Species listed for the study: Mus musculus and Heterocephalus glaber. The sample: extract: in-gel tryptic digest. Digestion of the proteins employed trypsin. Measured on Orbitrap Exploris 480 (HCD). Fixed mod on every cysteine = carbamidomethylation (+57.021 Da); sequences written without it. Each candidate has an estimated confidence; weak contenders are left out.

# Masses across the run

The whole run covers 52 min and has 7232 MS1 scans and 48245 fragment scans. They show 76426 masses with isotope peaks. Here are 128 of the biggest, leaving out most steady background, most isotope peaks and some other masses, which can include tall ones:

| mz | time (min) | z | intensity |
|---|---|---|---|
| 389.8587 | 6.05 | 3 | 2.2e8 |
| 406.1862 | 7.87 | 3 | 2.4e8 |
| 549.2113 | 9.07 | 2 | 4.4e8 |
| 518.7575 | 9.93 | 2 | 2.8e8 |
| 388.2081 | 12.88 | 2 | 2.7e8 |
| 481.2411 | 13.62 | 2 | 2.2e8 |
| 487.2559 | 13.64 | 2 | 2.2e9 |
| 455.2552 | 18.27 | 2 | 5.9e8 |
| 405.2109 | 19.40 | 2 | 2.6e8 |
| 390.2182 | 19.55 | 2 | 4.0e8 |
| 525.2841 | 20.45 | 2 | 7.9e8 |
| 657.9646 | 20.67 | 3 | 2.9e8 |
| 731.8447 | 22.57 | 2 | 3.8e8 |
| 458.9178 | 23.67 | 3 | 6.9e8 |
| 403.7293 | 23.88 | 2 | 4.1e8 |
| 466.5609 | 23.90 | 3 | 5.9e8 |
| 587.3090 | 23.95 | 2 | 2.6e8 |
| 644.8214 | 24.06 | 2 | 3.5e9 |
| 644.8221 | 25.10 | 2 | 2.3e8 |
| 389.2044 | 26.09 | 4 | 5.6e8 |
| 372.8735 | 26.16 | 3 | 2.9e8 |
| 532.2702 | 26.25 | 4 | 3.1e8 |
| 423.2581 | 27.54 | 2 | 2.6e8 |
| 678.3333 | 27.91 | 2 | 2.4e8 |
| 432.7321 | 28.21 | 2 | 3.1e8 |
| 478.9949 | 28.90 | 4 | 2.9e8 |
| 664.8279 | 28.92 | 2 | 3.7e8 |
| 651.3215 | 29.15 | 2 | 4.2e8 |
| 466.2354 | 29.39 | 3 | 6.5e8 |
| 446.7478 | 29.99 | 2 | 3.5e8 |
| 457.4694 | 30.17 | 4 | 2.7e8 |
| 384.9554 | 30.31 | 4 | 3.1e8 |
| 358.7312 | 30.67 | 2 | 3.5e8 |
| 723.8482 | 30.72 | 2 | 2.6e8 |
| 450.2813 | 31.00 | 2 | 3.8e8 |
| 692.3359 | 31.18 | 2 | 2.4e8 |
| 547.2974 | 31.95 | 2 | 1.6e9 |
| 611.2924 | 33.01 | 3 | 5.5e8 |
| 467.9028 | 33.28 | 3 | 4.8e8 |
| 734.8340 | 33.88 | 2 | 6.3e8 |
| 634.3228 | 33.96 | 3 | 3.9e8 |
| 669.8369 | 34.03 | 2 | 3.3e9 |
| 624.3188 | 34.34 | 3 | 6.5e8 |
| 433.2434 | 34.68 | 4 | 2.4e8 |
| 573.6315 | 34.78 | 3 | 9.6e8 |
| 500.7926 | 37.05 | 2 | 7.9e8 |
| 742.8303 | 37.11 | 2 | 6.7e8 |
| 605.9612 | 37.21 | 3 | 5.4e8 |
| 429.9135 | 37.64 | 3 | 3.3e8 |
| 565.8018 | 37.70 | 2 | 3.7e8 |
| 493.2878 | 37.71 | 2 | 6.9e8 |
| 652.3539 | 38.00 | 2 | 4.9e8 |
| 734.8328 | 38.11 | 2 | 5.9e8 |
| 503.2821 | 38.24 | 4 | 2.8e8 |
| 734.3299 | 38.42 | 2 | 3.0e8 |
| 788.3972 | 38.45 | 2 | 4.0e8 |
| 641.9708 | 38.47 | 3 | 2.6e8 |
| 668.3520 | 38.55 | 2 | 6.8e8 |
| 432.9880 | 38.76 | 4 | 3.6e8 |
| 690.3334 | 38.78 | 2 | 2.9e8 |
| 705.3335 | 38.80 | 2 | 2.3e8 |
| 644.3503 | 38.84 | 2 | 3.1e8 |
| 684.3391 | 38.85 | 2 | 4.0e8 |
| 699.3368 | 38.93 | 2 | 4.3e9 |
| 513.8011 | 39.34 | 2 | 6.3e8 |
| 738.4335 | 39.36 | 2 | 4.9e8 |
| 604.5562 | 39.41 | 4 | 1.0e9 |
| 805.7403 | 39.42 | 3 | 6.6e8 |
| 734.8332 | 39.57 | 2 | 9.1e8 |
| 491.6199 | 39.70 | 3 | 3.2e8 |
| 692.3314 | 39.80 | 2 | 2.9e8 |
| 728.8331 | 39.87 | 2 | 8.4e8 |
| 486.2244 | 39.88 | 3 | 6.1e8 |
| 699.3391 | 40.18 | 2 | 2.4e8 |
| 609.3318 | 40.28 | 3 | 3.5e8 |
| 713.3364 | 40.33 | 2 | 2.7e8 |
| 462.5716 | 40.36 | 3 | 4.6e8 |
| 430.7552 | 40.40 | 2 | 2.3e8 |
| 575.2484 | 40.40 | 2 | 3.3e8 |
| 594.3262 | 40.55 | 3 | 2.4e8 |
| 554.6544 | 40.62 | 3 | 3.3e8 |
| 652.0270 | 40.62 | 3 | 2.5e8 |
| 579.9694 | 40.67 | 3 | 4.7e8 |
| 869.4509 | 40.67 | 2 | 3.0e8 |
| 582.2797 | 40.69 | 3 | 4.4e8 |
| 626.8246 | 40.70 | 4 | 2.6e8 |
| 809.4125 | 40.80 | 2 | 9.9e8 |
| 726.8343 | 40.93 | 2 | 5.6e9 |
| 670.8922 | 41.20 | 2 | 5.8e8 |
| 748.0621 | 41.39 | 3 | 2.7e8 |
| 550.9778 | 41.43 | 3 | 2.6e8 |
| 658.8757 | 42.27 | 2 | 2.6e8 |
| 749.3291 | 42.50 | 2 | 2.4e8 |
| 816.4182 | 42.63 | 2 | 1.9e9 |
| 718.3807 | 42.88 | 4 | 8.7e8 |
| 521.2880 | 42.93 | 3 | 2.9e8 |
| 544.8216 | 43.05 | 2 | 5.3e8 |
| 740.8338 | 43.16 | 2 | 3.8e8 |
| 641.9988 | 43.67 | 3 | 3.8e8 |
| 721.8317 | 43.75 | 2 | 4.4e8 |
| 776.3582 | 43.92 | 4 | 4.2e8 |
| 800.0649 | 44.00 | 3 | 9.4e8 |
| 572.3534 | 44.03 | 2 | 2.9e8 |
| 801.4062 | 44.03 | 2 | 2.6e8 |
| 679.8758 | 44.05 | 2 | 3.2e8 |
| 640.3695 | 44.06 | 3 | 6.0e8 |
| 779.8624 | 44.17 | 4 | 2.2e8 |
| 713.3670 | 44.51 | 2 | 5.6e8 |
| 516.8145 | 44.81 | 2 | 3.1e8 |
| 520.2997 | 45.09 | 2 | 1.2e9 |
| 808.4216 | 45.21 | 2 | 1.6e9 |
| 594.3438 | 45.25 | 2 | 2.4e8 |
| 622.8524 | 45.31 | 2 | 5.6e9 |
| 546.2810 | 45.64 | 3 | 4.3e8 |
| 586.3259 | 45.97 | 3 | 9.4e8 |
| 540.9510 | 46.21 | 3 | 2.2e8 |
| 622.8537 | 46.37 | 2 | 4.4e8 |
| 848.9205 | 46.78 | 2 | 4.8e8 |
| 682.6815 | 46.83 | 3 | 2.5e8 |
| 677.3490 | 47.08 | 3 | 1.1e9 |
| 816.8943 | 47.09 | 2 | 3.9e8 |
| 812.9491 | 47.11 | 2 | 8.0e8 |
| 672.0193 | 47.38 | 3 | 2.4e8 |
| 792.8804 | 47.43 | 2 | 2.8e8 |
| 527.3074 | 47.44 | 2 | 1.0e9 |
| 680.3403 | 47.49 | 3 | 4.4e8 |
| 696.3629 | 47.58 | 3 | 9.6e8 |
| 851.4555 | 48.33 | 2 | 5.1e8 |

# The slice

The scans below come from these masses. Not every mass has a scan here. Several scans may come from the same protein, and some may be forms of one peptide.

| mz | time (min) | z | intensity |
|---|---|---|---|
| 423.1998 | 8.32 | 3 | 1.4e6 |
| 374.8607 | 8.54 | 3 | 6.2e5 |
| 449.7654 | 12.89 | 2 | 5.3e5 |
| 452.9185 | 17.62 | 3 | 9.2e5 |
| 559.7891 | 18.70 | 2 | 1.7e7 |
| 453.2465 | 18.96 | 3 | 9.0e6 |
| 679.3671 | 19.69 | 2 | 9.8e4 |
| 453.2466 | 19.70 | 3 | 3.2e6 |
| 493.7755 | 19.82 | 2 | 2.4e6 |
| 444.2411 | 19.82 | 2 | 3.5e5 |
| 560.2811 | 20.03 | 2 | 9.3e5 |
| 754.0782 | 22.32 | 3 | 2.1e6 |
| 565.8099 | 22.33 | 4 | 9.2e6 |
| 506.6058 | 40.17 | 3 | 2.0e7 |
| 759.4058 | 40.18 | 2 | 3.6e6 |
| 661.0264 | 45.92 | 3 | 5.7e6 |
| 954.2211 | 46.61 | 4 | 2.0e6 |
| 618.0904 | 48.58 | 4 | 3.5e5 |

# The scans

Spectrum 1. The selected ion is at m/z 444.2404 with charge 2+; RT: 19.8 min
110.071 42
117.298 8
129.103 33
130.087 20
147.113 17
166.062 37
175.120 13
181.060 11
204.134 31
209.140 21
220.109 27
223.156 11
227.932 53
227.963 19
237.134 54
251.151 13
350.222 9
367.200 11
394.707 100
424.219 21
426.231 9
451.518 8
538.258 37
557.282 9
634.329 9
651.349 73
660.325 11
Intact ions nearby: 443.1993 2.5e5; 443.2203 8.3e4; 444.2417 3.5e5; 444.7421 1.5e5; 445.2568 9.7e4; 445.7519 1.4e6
Assigned peaks: 394.707 y7++ | 651.349 y6 | 237.134 b2 | 110.071 Imm-H | 538.258 y5 | 129.103 y1-H2O | 204.134 y2 | 209.140 a2 | 424.219 y4 | 130.087 y1-NH3 | 147.113 y1 | 251.151 int(HI) | 367.200 y3 | 223.156 int(HI-CO) | 350.222 b3
Best match: VHINGYGK [0.99]

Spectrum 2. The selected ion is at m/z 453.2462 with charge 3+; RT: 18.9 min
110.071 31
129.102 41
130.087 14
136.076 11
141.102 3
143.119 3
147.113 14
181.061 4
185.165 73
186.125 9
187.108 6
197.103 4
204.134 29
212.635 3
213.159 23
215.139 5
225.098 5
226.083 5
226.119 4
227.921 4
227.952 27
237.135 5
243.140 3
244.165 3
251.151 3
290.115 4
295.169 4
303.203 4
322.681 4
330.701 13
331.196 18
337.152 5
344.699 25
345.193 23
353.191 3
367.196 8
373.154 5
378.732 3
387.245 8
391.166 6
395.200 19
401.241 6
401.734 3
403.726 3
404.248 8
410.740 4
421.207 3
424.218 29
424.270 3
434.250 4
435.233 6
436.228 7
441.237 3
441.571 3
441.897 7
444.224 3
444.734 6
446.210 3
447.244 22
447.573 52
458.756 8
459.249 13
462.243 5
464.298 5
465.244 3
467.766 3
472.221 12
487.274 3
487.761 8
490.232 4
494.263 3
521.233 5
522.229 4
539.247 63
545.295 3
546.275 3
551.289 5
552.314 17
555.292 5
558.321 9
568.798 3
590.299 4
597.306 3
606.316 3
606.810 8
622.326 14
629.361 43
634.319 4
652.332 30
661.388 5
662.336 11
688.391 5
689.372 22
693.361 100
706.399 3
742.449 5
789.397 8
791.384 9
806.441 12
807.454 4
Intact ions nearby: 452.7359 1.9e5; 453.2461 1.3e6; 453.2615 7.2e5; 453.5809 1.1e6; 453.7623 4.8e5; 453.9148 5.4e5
Compared with scan 1, the neutral mass is about 470.25 Da heavier. Shared peaks include scan 1's y1, y2, y3 and y4.
Assigned peaks: 539.247 y5 | 447.573 prec-NH3+++ | 129.102 y1-H2O | 110.071 Imm-H | 652.332 y6 | 204.134 y2 | 424.218 y4 | 344.699 b6-H2O++ | 345.193 b6-NH3++ | 447.244 prec-H2O+++ | 689.372 b6-NH3 | 395.200 y7++ | 552.314 b5-NH3 | 130.087 y1-NH3 | 147.113 y1 | 459.249 b8-NH3++ | 136.076 Imm-Y | 558.321 y10++ | 186.125 y2-H2O | 367.196 y3 | 487.761 b9-NH3++ | 789.397 y7 | 606.810 y11-NH3++ | 458.756 b8-H2O++ | 187.108 y2-NH3 | 401.241 b7-H2O++ | 444.734 y8++ | 237.135 int(VH) | 225.098 b2-H2O | 688.391 b6-H2O | 226.083 b2-NH3 | 464.298 int(KVVH) | 522.229 y5-NH3 | 568.798 b10-H2O++ | 706.399 b6 | 606.316 b11++ | 597.306 b11-H2O++ | 487.274 b9-H2O++ | 353.191 b3-H2O | 401.734 b7-NH3++ | 494.263 y9++ | 465.244 int(VHIN(+0.98)) | 467.766 b8++ | 251.151 int(HI)
Best match: QNKVVHIN(+0.98)GYGK [0.99]

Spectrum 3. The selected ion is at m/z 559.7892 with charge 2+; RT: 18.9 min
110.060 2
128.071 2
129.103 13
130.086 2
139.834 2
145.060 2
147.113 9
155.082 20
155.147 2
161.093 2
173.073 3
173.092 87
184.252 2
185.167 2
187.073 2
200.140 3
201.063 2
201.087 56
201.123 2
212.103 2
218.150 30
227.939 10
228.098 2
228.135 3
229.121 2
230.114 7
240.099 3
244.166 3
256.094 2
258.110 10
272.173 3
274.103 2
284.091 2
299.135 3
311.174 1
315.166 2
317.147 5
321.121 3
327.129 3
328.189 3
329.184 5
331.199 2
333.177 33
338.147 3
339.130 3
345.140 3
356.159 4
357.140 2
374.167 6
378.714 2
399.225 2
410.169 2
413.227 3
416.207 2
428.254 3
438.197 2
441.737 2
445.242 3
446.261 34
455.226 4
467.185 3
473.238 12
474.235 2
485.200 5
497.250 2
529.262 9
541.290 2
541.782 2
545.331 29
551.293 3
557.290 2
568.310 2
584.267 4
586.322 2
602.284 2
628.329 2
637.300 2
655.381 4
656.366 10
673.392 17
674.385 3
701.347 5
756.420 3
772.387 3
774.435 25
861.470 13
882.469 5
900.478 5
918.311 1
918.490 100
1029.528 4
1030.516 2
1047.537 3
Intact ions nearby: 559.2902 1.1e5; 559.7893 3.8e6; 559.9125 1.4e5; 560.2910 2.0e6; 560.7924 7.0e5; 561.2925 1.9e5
Assigned peaks: 918.490 y9 | 173.092 a2 | 201.087 b2 | 446.261 y4 | 333.177 y3 | 218.150 y2 | 545.331 y5 | 774.435 y7 | 673.392 y6 | 861.470 y8 | 129.103 y1-H2O | 258.110 b3 | 656.366 y6-NH3 | 147.113 y1 | 230.114 a3 | 374.167 int(GSTQ) | 900.478 y9-H2O | 329.184 int(TQV) | 317.147 a4 | 1029.528 y10-H2O | 655.381 y6-H2O | 228.135 int(QV) | 327.129 b4-H2O | 1047.537 y10 | 328.189 int(VID) | 200.140 y2-H2O | 756.420 y7-H2O | 240.099 b3-H2O | 345.140 b4 | 428.254 y4-H2O | 130.086 y1-NH3 | 256.094 int(EGS-H2O) | 145.060 int(GS) | 378.714 y7-H2O++ | 201.123 y2-NH3 | 274.103 int(EGS) | 399.225 int(VIDA) | 1030.516 y10-NH3 | 315.166 y3-H2O | 187.073 int(EG) | 229.121 int(ID) | 311.174 int(TQV-H2O)
Best match: AEGSTQVIDAK [0.99]

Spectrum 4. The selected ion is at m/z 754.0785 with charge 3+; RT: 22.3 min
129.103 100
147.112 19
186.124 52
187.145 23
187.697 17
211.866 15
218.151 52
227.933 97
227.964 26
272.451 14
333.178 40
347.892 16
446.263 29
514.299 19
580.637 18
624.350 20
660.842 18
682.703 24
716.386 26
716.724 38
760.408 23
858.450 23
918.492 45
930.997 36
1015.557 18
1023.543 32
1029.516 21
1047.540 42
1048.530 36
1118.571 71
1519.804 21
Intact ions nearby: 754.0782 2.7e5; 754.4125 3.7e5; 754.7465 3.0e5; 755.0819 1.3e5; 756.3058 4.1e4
Against scan 3, this peptide measures about 1141.65 Da heavier. Recurring here: that scan's y1, y2, y3, y4, y9 and y10.
Assigned peaks: 129.103 y1-H2O | 1118.571 y11 | 186.124 int(GK) | 218.151 y2 | 918.492 y9 | 1047.540 y10 | 333.178 y3 | 716.724 y21+++ isotope | 930.997 y18++ | 1023.543 y20++ | 446.263 y4 | 716.386 y21+++ | 682.703 y20+++ | 760.408 y15++ | 187.145 a2 | 858.450 b17++ | 1029.516 y10-H2O | 1519.804 y15 | 624.350 b6-H2O | 147.112 y1 | 514.299 b5
Best match: ITGKNQVTATKAEGSTQVIDAK [0.99]

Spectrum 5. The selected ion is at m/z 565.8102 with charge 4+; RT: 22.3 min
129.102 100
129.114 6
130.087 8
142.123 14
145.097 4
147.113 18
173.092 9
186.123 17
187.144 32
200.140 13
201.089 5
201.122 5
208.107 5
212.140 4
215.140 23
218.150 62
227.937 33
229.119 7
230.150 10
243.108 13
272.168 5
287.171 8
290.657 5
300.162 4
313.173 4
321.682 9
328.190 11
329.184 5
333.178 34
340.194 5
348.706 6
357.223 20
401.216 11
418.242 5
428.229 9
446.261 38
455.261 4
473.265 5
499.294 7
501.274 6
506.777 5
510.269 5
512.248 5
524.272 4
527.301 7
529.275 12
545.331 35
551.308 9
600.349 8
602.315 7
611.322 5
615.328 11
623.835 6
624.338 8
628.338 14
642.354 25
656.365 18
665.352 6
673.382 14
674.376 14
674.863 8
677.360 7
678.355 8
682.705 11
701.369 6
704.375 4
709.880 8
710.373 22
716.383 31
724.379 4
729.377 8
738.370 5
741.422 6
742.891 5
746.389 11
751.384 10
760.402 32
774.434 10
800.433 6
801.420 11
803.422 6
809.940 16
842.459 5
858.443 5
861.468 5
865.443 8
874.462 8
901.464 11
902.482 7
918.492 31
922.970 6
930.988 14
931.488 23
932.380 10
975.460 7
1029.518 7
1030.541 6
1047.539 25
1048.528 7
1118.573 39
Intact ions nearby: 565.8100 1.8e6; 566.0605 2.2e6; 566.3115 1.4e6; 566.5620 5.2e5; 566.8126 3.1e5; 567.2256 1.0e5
Same neutral mass as scan 4, in a different charge state and at about the same time. Shared peaks include scan 4's y4, y9, y10, y11, y15++, y18++, y20+++ and y21+++.
Assigned peaks: 129.102 y1-H2O | 218.150 y2 | 1118.573 y11 | 446.261 y4 | 545.331 y5 | 333.178 y3 | 760.402 y15++ | 187.144 a2 | 918.492 y9 | 716.383 y21+++ | 642.354 b6 | 1047.539 y10 | 215.140 b2 | 931.488 y18++ isotope | 656.365 y6-NH3 | 147.113 y1 | 186.123 int(GK) | 809.940 y16++ | 930.988 y18++ | 673.382 y6 | 200.140 y2-H2O | 243.108 int(NQ) | 615.328 y12-NH3++ | 682.705 y20+++ | 401.216 int(TGKN) | 328.190 y6-H2O++ | 901.464 y9-NH3 | 801.420 y16-NH3++ | 774.434 y7 | 230.150 int(TK) | 173.092 int(TA) | 428.229 int(GKNQ) | 321.682 b6++ | 130.087 y1-NH3 | 709.880 y14++ | 865.443 y17-NH3++ | 287.171 int(TGK) | 624.338 y12++ isotope | 229.119 int(ID) | 1029.518 y10-H2O | 623.835 y12++ | 665.352 y13-H2O++ | 741.422 b7 | 701.369 y14-NH3++ | 858.443 b17++ | 861.468 y8 | 329.184 int(QVT) | 201.122 y2-NH3 | 201.089 int(AE) | 313.173 b6-NH3++ | 524.272 y10++ | 145.097 int(TA-CO) | 212.140 int(TK-H2O)
Best match: ITGKNQVTATKAEGSTQVIDAK [0.99]

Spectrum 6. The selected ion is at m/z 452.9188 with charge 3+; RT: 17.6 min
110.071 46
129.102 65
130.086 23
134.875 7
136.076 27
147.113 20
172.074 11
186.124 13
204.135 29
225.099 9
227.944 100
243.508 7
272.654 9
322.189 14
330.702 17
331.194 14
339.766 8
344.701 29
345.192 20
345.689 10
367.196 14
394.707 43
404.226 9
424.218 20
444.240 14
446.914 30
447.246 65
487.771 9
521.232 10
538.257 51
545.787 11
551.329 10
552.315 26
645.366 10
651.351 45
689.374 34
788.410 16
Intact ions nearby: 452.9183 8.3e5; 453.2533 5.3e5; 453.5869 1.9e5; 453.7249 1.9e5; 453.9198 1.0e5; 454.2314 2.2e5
Compared with scan 2, this peptide measures about 0.98 Da lighter. Shared peaks include that scan's y1, y2, y3 and y4. Moved by the same mass, divided by the ion's charge: that scan's y5 to 538.257, y6 to 651.351, y7 to 788.410, y7++ to 394.707, y8++ to 444.240.
Assigned peaks: 447.246 prec-NH3+++ | 129.102 y1-H2O | 538.257 y5 | 110.071 Imm-H | 651.351 y6 | 394.707 y7++ | 689.374 b6-NH3 | 446.914 prec-H2O+++ | 204.135 y2 | 344.701 b6-H2O++ | 136.076 Imm-Y | 552.315 b5-NH3 | 130.086 y1-NH3 | 345.192 b6-NH3++ | 147.113 y1 | 424.218 y4 | 788.410 y7 | 444.240 y8++ | 367.196 y3 | 186.124 y2-H2O | 172.074 int(NG) | 521.232 y5-NH3 | 551.329 b5-H2O | 225.099 b2-H2O
Best match: QNKVVHINGYGK [0.99]

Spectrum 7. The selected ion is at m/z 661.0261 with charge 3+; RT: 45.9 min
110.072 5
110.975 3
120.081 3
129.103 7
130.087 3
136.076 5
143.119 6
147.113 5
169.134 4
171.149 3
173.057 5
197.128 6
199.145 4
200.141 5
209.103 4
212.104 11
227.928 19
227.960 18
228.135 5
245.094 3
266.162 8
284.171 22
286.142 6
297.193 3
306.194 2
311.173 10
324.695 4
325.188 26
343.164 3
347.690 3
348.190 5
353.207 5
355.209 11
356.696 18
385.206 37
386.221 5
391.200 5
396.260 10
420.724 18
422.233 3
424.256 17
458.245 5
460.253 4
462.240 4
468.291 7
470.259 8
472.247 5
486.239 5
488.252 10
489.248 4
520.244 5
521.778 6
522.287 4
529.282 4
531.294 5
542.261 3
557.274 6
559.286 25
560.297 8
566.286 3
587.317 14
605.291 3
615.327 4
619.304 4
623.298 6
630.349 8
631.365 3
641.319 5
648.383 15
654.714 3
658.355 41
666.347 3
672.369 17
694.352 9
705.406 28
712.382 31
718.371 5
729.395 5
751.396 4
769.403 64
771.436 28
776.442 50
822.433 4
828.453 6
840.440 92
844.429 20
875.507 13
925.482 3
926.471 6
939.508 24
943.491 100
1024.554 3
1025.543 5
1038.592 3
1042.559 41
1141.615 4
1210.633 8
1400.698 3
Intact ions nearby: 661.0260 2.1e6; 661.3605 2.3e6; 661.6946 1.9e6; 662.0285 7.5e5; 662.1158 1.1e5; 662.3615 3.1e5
Assigned peaks: 943.491 b9 | 840.440 y8 | 769.403 y7 | 776.442 y8-CH4SO | 658.355 b6 | 1042.559 b10 | 385.206 y7++ | 712.382 y6 | 705.406 y7-CH4SO | 771.436 b7 | 325.188 int(PNI) | 559.286 int(PNIYA) | 939.508 y9 | 284.171 y2 | 420.724 y8++ | 356.696 y6++ | 424.256 b4 | 672.369 int(PNIYAI) | 648.383 y6-CH4SO | 587.317 b5 | 875.507 y9-CH4SO | 212.104 int(PN) | 355.209 y3 | 488.252 int(PNIY) | 396.260 a4 | 311.173 b3 | 1210.633 y12 | 266.162 y2-H2O | 470.259 y9++ | 129.103 y1-H2O | 468.291 y4 | 286.142 int(IGD) | 926.471 b9-NH3 | 197.128 b2 | 828.453 b8 | 200.141 int(NI-CO) | 353.207 y7-CH4SO++ | 228.135 int(NI) | 110.072 Imm-H | 1025.543 b10-NH3 | 391.200 int(NIY) | 173.057 int(GD) | 136.076 Imm-Y | 147.113 y1 | 348.190 int(IYA) | 209.103 int(AH) | 615.327 y5 | 324.695 y6-CH4SO++ | 1141.615 b11 | 199.145 int(VV) | 169.134 a2 | 925.482 b9-H2O | 130.087 y1-NH3 | 245.094 int(PM(+15.99)) | 1024.554 b10-H2O | 171.149 int(VV-CO)
Best match: VPNIYAIGDVVAGPM(+15.99)LAHK [0.55]; or PVNIYAIGDVVAGPM(+15.99)LAHK [0.45]

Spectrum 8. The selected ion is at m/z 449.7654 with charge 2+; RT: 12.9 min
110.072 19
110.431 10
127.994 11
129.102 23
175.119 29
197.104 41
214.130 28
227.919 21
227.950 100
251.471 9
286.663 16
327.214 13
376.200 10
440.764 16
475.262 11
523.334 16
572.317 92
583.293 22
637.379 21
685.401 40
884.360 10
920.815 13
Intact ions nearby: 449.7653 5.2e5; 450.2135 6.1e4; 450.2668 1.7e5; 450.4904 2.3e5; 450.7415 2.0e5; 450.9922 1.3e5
Assigned peaks: 572.317 y5 | 197.104 b2-NH3 | 685.401 y6 | 175.119 y1 | 214.130 b2 | 637.379 b6 | 286.663 y5++ | 523.334 b5 | 440.764 prec-H2O++ | 327.214 b3 | 475.262 y4 | 376.200 y3
Best match: GRIPVNSR [0.99]

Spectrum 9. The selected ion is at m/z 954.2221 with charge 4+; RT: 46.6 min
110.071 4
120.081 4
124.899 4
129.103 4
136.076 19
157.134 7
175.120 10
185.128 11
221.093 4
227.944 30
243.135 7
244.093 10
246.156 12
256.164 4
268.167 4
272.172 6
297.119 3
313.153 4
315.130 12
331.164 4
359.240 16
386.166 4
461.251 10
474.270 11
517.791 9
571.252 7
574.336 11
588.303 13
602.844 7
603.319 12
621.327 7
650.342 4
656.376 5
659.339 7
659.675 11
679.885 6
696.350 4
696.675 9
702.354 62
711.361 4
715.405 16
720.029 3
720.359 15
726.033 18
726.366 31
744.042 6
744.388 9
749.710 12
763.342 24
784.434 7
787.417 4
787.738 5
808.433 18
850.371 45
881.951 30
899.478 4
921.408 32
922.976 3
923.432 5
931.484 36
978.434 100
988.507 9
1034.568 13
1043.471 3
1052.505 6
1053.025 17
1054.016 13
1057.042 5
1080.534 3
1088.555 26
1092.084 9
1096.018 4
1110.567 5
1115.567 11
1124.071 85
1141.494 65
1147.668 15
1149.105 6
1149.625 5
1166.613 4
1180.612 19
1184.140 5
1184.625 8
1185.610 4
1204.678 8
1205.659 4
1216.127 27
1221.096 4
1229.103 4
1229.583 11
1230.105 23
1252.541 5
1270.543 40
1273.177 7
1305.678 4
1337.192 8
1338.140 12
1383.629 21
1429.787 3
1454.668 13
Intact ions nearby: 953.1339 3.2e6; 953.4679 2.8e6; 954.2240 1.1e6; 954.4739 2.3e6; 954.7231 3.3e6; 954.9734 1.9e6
Assigned peaks: 978.434 y9 | 1124.071 b23++ | 1141.494 y10 | 702.354 b21+++ | 850.371 y7 | 1270.543 y11 | 931.484 b19++ | 921.408 y8 | 726.366 b22+++ isotope | 881.951 b18++ | 1216.127 b25++ | 1088.555 b22++ | 763.342 y6 | 1383.629 y12 | 136.076 Imm-Y | 1180.612 b24++ | 808.433 b17++ | 726.033 b22+++ | 1053.025 b21++ | 359.240 y3 | 715.405 b15++ | 1147.668 b11 | 588.303 b18+++ | 1454.668 y13 | 1034.568 b10 | 749.710 b23+++ | 603.319 y5 | 246.156 y2 | 315.130 int(NEA) | 574.336 b11++ | 474.270 y4 | 1115.567 b23-NH3++ | 185.128 int(AL) | 659.675 b20+++ isotope | 244.093 int(NE) | 175.120 y1 | 461.251 b9++ | 988.507 b20++ | 517.791 b10++ | 1337.192 b27++ | 1204.678 b12 | 659.339 b20+++ | 243.135 int(LE) | 157.134 int(AL-CO) | 602.844 b12++ | 784.434 b8 | 621.327 b19+++ | 571.252 y10++ | 679.885 b14++ | 656.376 b6 | 1252.541 y11-H2O | 787.417 b24+++ | 256.164 int(AAL) | 268.167 int(LGP) | 386.166 int(NEAA) | 221.093 int(YG) | 110.071 Imm-H | 922.976 b19-NH3++ | 297.119 int(NEA-H2O) | 1429.787 b15
Best match: ATDRVLGAHILGPGAGEM(+15.99)VNEAALALEYGASCEDIAR [0.99]

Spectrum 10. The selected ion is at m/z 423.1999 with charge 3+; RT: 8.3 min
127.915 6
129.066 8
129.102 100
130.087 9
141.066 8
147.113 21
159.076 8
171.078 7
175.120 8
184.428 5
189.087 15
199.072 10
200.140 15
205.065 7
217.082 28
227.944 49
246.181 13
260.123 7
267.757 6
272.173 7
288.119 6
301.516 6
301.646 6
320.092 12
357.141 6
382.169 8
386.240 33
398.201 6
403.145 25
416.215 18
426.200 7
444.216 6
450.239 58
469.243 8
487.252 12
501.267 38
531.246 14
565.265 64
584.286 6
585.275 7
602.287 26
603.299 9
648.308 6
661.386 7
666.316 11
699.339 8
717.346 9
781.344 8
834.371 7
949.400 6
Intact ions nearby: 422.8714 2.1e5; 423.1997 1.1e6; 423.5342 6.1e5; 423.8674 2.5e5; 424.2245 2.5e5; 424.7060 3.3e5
Assigned peaks: 129.102 y1-H2O | 565.265 y5 | 450.239 y4 | 501.267 y5-CH4SO | 386.240 y4-CH4SO | 602.287 b6 | 403.145 int(TN(+0.98)AD) | 147.113 y1 | 416.215 b4 | 200.140 b2 | 246.181 y2 | 320.092 int(DGM(+15.99)) | 487.252 b5 | 666.316 y6 | 717.346 y7-CH4SO | 130.087 y1-NH3 | 781.344 y7 | 382.169 y7-H2O++ | 469.243 b5-H2O | 834.371 y8-H2O | 288.119 int(TN(+0.98)A) | 301.646 b6++ | 949.400 y9-H2O | 398.201 b4-H2O | 648.308 y6-H2O
Best match: AKTN(+0.98)ADTDGM(+15.99)VK [0.98]

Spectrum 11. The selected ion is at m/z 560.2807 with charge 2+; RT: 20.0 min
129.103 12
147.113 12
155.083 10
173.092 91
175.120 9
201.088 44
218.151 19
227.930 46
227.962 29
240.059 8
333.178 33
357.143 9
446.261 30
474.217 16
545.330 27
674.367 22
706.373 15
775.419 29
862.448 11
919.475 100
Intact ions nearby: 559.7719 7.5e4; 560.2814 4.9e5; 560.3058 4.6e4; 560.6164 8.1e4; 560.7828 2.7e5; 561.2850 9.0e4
Against scan 3, the neutral mass is about 0.98 Da heavier. Recurring here: scan 3's b2, y1, y2, y3, y4 and y5. Shifted by that mass: that scan's y6 to 674.367, y7 to 775.419, y8 to 862.448, y9 to 919.475.
Assigned peaks: 919.475 y9 | 173.092 a2 | 201.088 b2 | 333.178 y3 | 446.261 y4 | 775.419 y7 | 545.330 y5 | 674.367 y6 | 218.151 y2 | 129.103 y1-H2O | 147.113 y1 | 862.448 y8
Best match: AEGSTQ(+0.98)VIDAK [0.99]

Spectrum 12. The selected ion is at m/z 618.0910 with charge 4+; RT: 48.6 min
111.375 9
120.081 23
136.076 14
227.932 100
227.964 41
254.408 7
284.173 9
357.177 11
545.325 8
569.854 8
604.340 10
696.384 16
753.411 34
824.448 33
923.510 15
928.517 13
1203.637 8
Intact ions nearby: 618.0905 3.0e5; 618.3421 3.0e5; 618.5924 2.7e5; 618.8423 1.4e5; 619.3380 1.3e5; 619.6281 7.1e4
Assigned peaks: 753.411 y7 | 824.448 y8 | 120.081 Imm-F | 696.384 y6 | 923.510 y9 | 136.076 Imm-Y | 928.517 b8 | 357.177 int(AIGD) | 604.340 b5 | 284.173 y2
Best match: FQTKVPNIYAIGDVVAGPMLAHK [0.90]

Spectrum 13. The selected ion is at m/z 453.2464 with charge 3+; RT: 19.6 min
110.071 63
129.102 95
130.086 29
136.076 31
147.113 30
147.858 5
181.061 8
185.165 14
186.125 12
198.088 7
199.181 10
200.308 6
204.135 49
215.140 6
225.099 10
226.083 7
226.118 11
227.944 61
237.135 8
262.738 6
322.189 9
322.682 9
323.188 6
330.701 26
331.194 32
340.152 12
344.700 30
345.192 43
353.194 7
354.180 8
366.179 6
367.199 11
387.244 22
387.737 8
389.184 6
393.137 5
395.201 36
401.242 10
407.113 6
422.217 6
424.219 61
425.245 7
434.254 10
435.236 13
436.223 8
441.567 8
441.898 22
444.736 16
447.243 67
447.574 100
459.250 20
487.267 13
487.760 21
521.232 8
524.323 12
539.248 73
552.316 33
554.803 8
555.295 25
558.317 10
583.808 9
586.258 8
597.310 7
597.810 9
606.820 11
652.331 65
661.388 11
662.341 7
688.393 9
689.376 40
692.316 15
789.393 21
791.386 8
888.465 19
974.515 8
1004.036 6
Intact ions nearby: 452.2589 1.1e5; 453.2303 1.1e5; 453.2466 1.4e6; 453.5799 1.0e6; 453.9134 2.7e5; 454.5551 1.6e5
Same precursor as scan 2. Shared peaks include that scan's y3, y4, y5, y6, y7, y7++, y8++ and y10++.
Assigned peaks: 447.574 prec-NH3+++ | 129.102 y1-H2O | 539.248 y5 | 447.243 prec-H2O+++ | 652.331 y6 | 110.071 Imm-H | 424.219 y4 | 204.135 y2 | 345.192 b6-NH3++ | 689.376 b6-NH3 | 395.201 y7++ | 552.316 b5-NH3 | 136.076 Imm-Y | 147.113 y1 | 344.700 b6-H2O++ | 130.086 y1-NH3 | 789.393 y7 | 487.760 b9-NH3++ | 459.250 b8-NH3++ | 888.465 y8 | 444.736 y8++ | 487.267 b9-H2O++ | 186.125 y2-H2O | 606.820 y11-NH3++ | 367.199 y3 | 225.099 b2-H2O | 401.242 b7-H2O++ | 558.317 y10++ | 597.810 b11-NH3++ | 688.393 b6-H2O | 974.515 b9-NH3 | 436.223 y8-NH3++ | 237.135 int(VH) | 354.180 b3-NH3 | 226.083 b2-NH3 | 597.310 b11-H2O++ | 353.194 b3-H2O | 366.179 int(HIN(+0.98))
Best match: QNKVVHIN(+0.98)GYGK [0.99]

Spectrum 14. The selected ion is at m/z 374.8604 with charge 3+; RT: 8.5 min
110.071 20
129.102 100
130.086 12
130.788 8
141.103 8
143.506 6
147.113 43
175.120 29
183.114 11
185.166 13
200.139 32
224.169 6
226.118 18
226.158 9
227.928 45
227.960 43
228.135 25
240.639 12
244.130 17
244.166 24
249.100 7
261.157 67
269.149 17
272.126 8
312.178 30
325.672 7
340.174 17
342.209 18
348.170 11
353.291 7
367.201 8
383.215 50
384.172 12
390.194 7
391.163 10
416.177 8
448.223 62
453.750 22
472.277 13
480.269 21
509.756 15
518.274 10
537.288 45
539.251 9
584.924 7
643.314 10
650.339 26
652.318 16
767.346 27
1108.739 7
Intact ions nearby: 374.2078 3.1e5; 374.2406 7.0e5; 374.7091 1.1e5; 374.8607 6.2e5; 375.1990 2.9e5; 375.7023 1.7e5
Assigned peaks: 448.223 y8++ | 383.215 y3 | 537.288 y5 | 200.139 a2 | 312.178 y2 | 175.120 y1 | 767.346 y7 | 228.135 b2 | 480.269 y4 | 110.071 Imm-H | 226.118 int(GPA) | 269.149 y5++ | 652.318 y6 | 384.172 y7++ | 240.639 y4++ | 643.314 b6 | 416.177 int(KDDG)
Best match: NIKDDGPAHR [0.99]

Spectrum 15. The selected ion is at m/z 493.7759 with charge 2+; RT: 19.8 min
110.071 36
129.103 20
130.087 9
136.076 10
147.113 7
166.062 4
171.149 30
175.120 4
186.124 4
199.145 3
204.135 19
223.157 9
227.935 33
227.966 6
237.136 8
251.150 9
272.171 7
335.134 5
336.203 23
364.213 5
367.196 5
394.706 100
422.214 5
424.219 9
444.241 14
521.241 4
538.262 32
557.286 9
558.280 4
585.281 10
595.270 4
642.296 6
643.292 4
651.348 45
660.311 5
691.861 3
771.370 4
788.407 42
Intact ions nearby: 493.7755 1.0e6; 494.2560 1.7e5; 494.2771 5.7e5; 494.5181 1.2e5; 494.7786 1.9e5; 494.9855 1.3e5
Compared with scan 1, this peptide measures about 99.07 Da heavier. The two peak together, so the shorter may have broken off the longer in the ion source. Shared peaks include scan 1's y1, y2, y3, y4, y5, y6 and y7++. Shifted by that mass: that scan's b2 to 336.203 (b3 here).
Assigned peaks: 394.706 y7++ | 651.348 y6 | 788.407 y7 | 110.071 Imm-H | 538.262 y5 | 171.149 a2 | 336.203 b3 | 129.103 y1-H2O | 204.135 y2 | 444.241 y8++ | 136.076 Imm-Y | 251.150 int(HI) | 223.157 int(HI-CO) | 424.219 y4 | 130.087 y1-NH3 | 237.136 int(VH) | 147.113 y1 | 422.214 int(HING) | 367.196 y3 | 335.134 int(NGY) | 521.241 y5-NH3 | 186.124 y2-H2O | 199.145 b2
Best match: VVHINGYGK [0.99]

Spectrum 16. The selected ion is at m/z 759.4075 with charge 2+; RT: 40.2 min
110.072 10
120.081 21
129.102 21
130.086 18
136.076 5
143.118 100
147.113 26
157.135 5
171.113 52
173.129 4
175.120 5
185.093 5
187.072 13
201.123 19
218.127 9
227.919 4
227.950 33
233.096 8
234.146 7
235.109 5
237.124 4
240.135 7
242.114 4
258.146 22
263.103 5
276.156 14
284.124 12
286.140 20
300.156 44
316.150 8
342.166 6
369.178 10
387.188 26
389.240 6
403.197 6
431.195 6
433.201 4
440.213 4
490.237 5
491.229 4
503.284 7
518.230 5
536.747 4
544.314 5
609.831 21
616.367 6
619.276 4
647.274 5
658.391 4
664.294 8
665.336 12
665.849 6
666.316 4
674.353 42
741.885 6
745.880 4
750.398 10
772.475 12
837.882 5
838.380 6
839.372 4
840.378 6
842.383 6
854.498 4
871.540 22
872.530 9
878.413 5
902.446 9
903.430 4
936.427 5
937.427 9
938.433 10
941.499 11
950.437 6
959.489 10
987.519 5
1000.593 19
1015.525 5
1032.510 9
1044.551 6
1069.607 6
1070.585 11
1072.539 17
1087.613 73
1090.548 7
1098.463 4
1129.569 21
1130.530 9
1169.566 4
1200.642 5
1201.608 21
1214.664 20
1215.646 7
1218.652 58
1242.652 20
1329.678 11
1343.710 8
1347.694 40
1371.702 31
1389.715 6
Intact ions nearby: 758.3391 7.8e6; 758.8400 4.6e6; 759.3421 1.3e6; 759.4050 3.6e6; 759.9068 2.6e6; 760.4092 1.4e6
Assigned peaks: 143.118 a2 | 1087.613 y9 | 1218.652 y10 | 171.113 b2 | 300.156 b3 | 674.353 y11++ | 1347.694 y11 | 1371.702 b12 | 147.113 y1 | 258.146 y2-H2O | 871.540 y7 | 1129.569 b10 | 129.102 y1-H2O | 609.831 y10++ | 1214.664 a11 | 1242.652 b11 | 130.086 y1-NH3 | 276.156 y2 | 772.475 y6 | 1329.678 y11-H2O | 1070.585 y9-NH3 | 750.398 prec-H2O++ | 902.446 b8 | 316.150 int(SEV) | 1343.710 a12 | 503.284 y4 | 431.195 b4 | 616.367 y5 | 1069.607 y9-H2O | 389.240 y3 | 490.237 a5 | 544.314 y9++ | 1015.525 b9 | 647.274 b6 | 518.230 b5 | 1200.642 y10-H2O | 619.276 a6
Best match: GIEMSEVRLNLEK [0.99]

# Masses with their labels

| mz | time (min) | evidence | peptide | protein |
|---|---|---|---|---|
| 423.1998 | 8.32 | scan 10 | AKTN(+0.98)ADTDGM(+15.99)VK | DLD |
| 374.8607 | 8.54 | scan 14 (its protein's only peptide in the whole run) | NIKDDGPAHR | Arhgap23 (rests on one peptide) |
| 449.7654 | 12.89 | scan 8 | GRIPVNSR | DLD |
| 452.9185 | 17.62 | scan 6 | QNKVVHINGYGK | DLD |
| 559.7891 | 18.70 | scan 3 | AEGSTQVIDAK | DLD |
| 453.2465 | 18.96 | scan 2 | QNKVVHIN(+0.98)GYGK | DLD |
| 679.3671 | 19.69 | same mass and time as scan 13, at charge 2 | QNKVVHIN(+0.98)GYGK | DLD |
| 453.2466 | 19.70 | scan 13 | QNKVVHIN(+0.98)GYGK | DLD |
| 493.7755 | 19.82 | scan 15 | VVHINGYGK | DLD |
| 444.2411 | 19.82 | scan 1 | VHINGYGK | DLD |
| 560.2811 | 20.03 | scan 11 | AEGSTQ(+0.98)VIDAK | DLD |
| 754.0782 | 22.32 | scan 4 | ITGKNQVTATKAEGSTQVIDAK | DLD |
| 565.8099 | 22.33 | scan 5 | ITGKNQVTATKAEGSTQVIDAK | DLD |
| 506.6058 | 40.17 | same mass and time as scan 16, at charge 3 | GIEMSEVRLNLEK | DLD |
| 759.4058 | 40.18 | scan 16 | GIEMSEVRLNLEK | DLD |
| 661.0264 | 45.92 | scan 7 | VPNIYAIGDVVAGPM(+15.99)LAHK (uncertain) | DLD, if the peptide is right |
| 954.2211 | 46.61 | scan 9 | ATDRVLGAHILGPGAGEM(+15.99)VNEAALALEYGASCEDIAR | DLD |
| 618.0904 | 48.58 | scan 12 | FQTKVPNIYAIGDVVAGPMLAHK | DLD |

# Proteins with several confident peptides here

- Scans 1, 2, 3, 4, 5, 6, 8, 9, 10, 11, 12, 13, 15 and 16: 10 peptides of Dihydrolipoyl dehydrogenase (DLD, G5C2C6, Heterocephalus glaber). These scans cover residues 110-122, 144-177, 335-365, 429-440 and 446-482 of its 509 residues. Scan 7 may belong here too.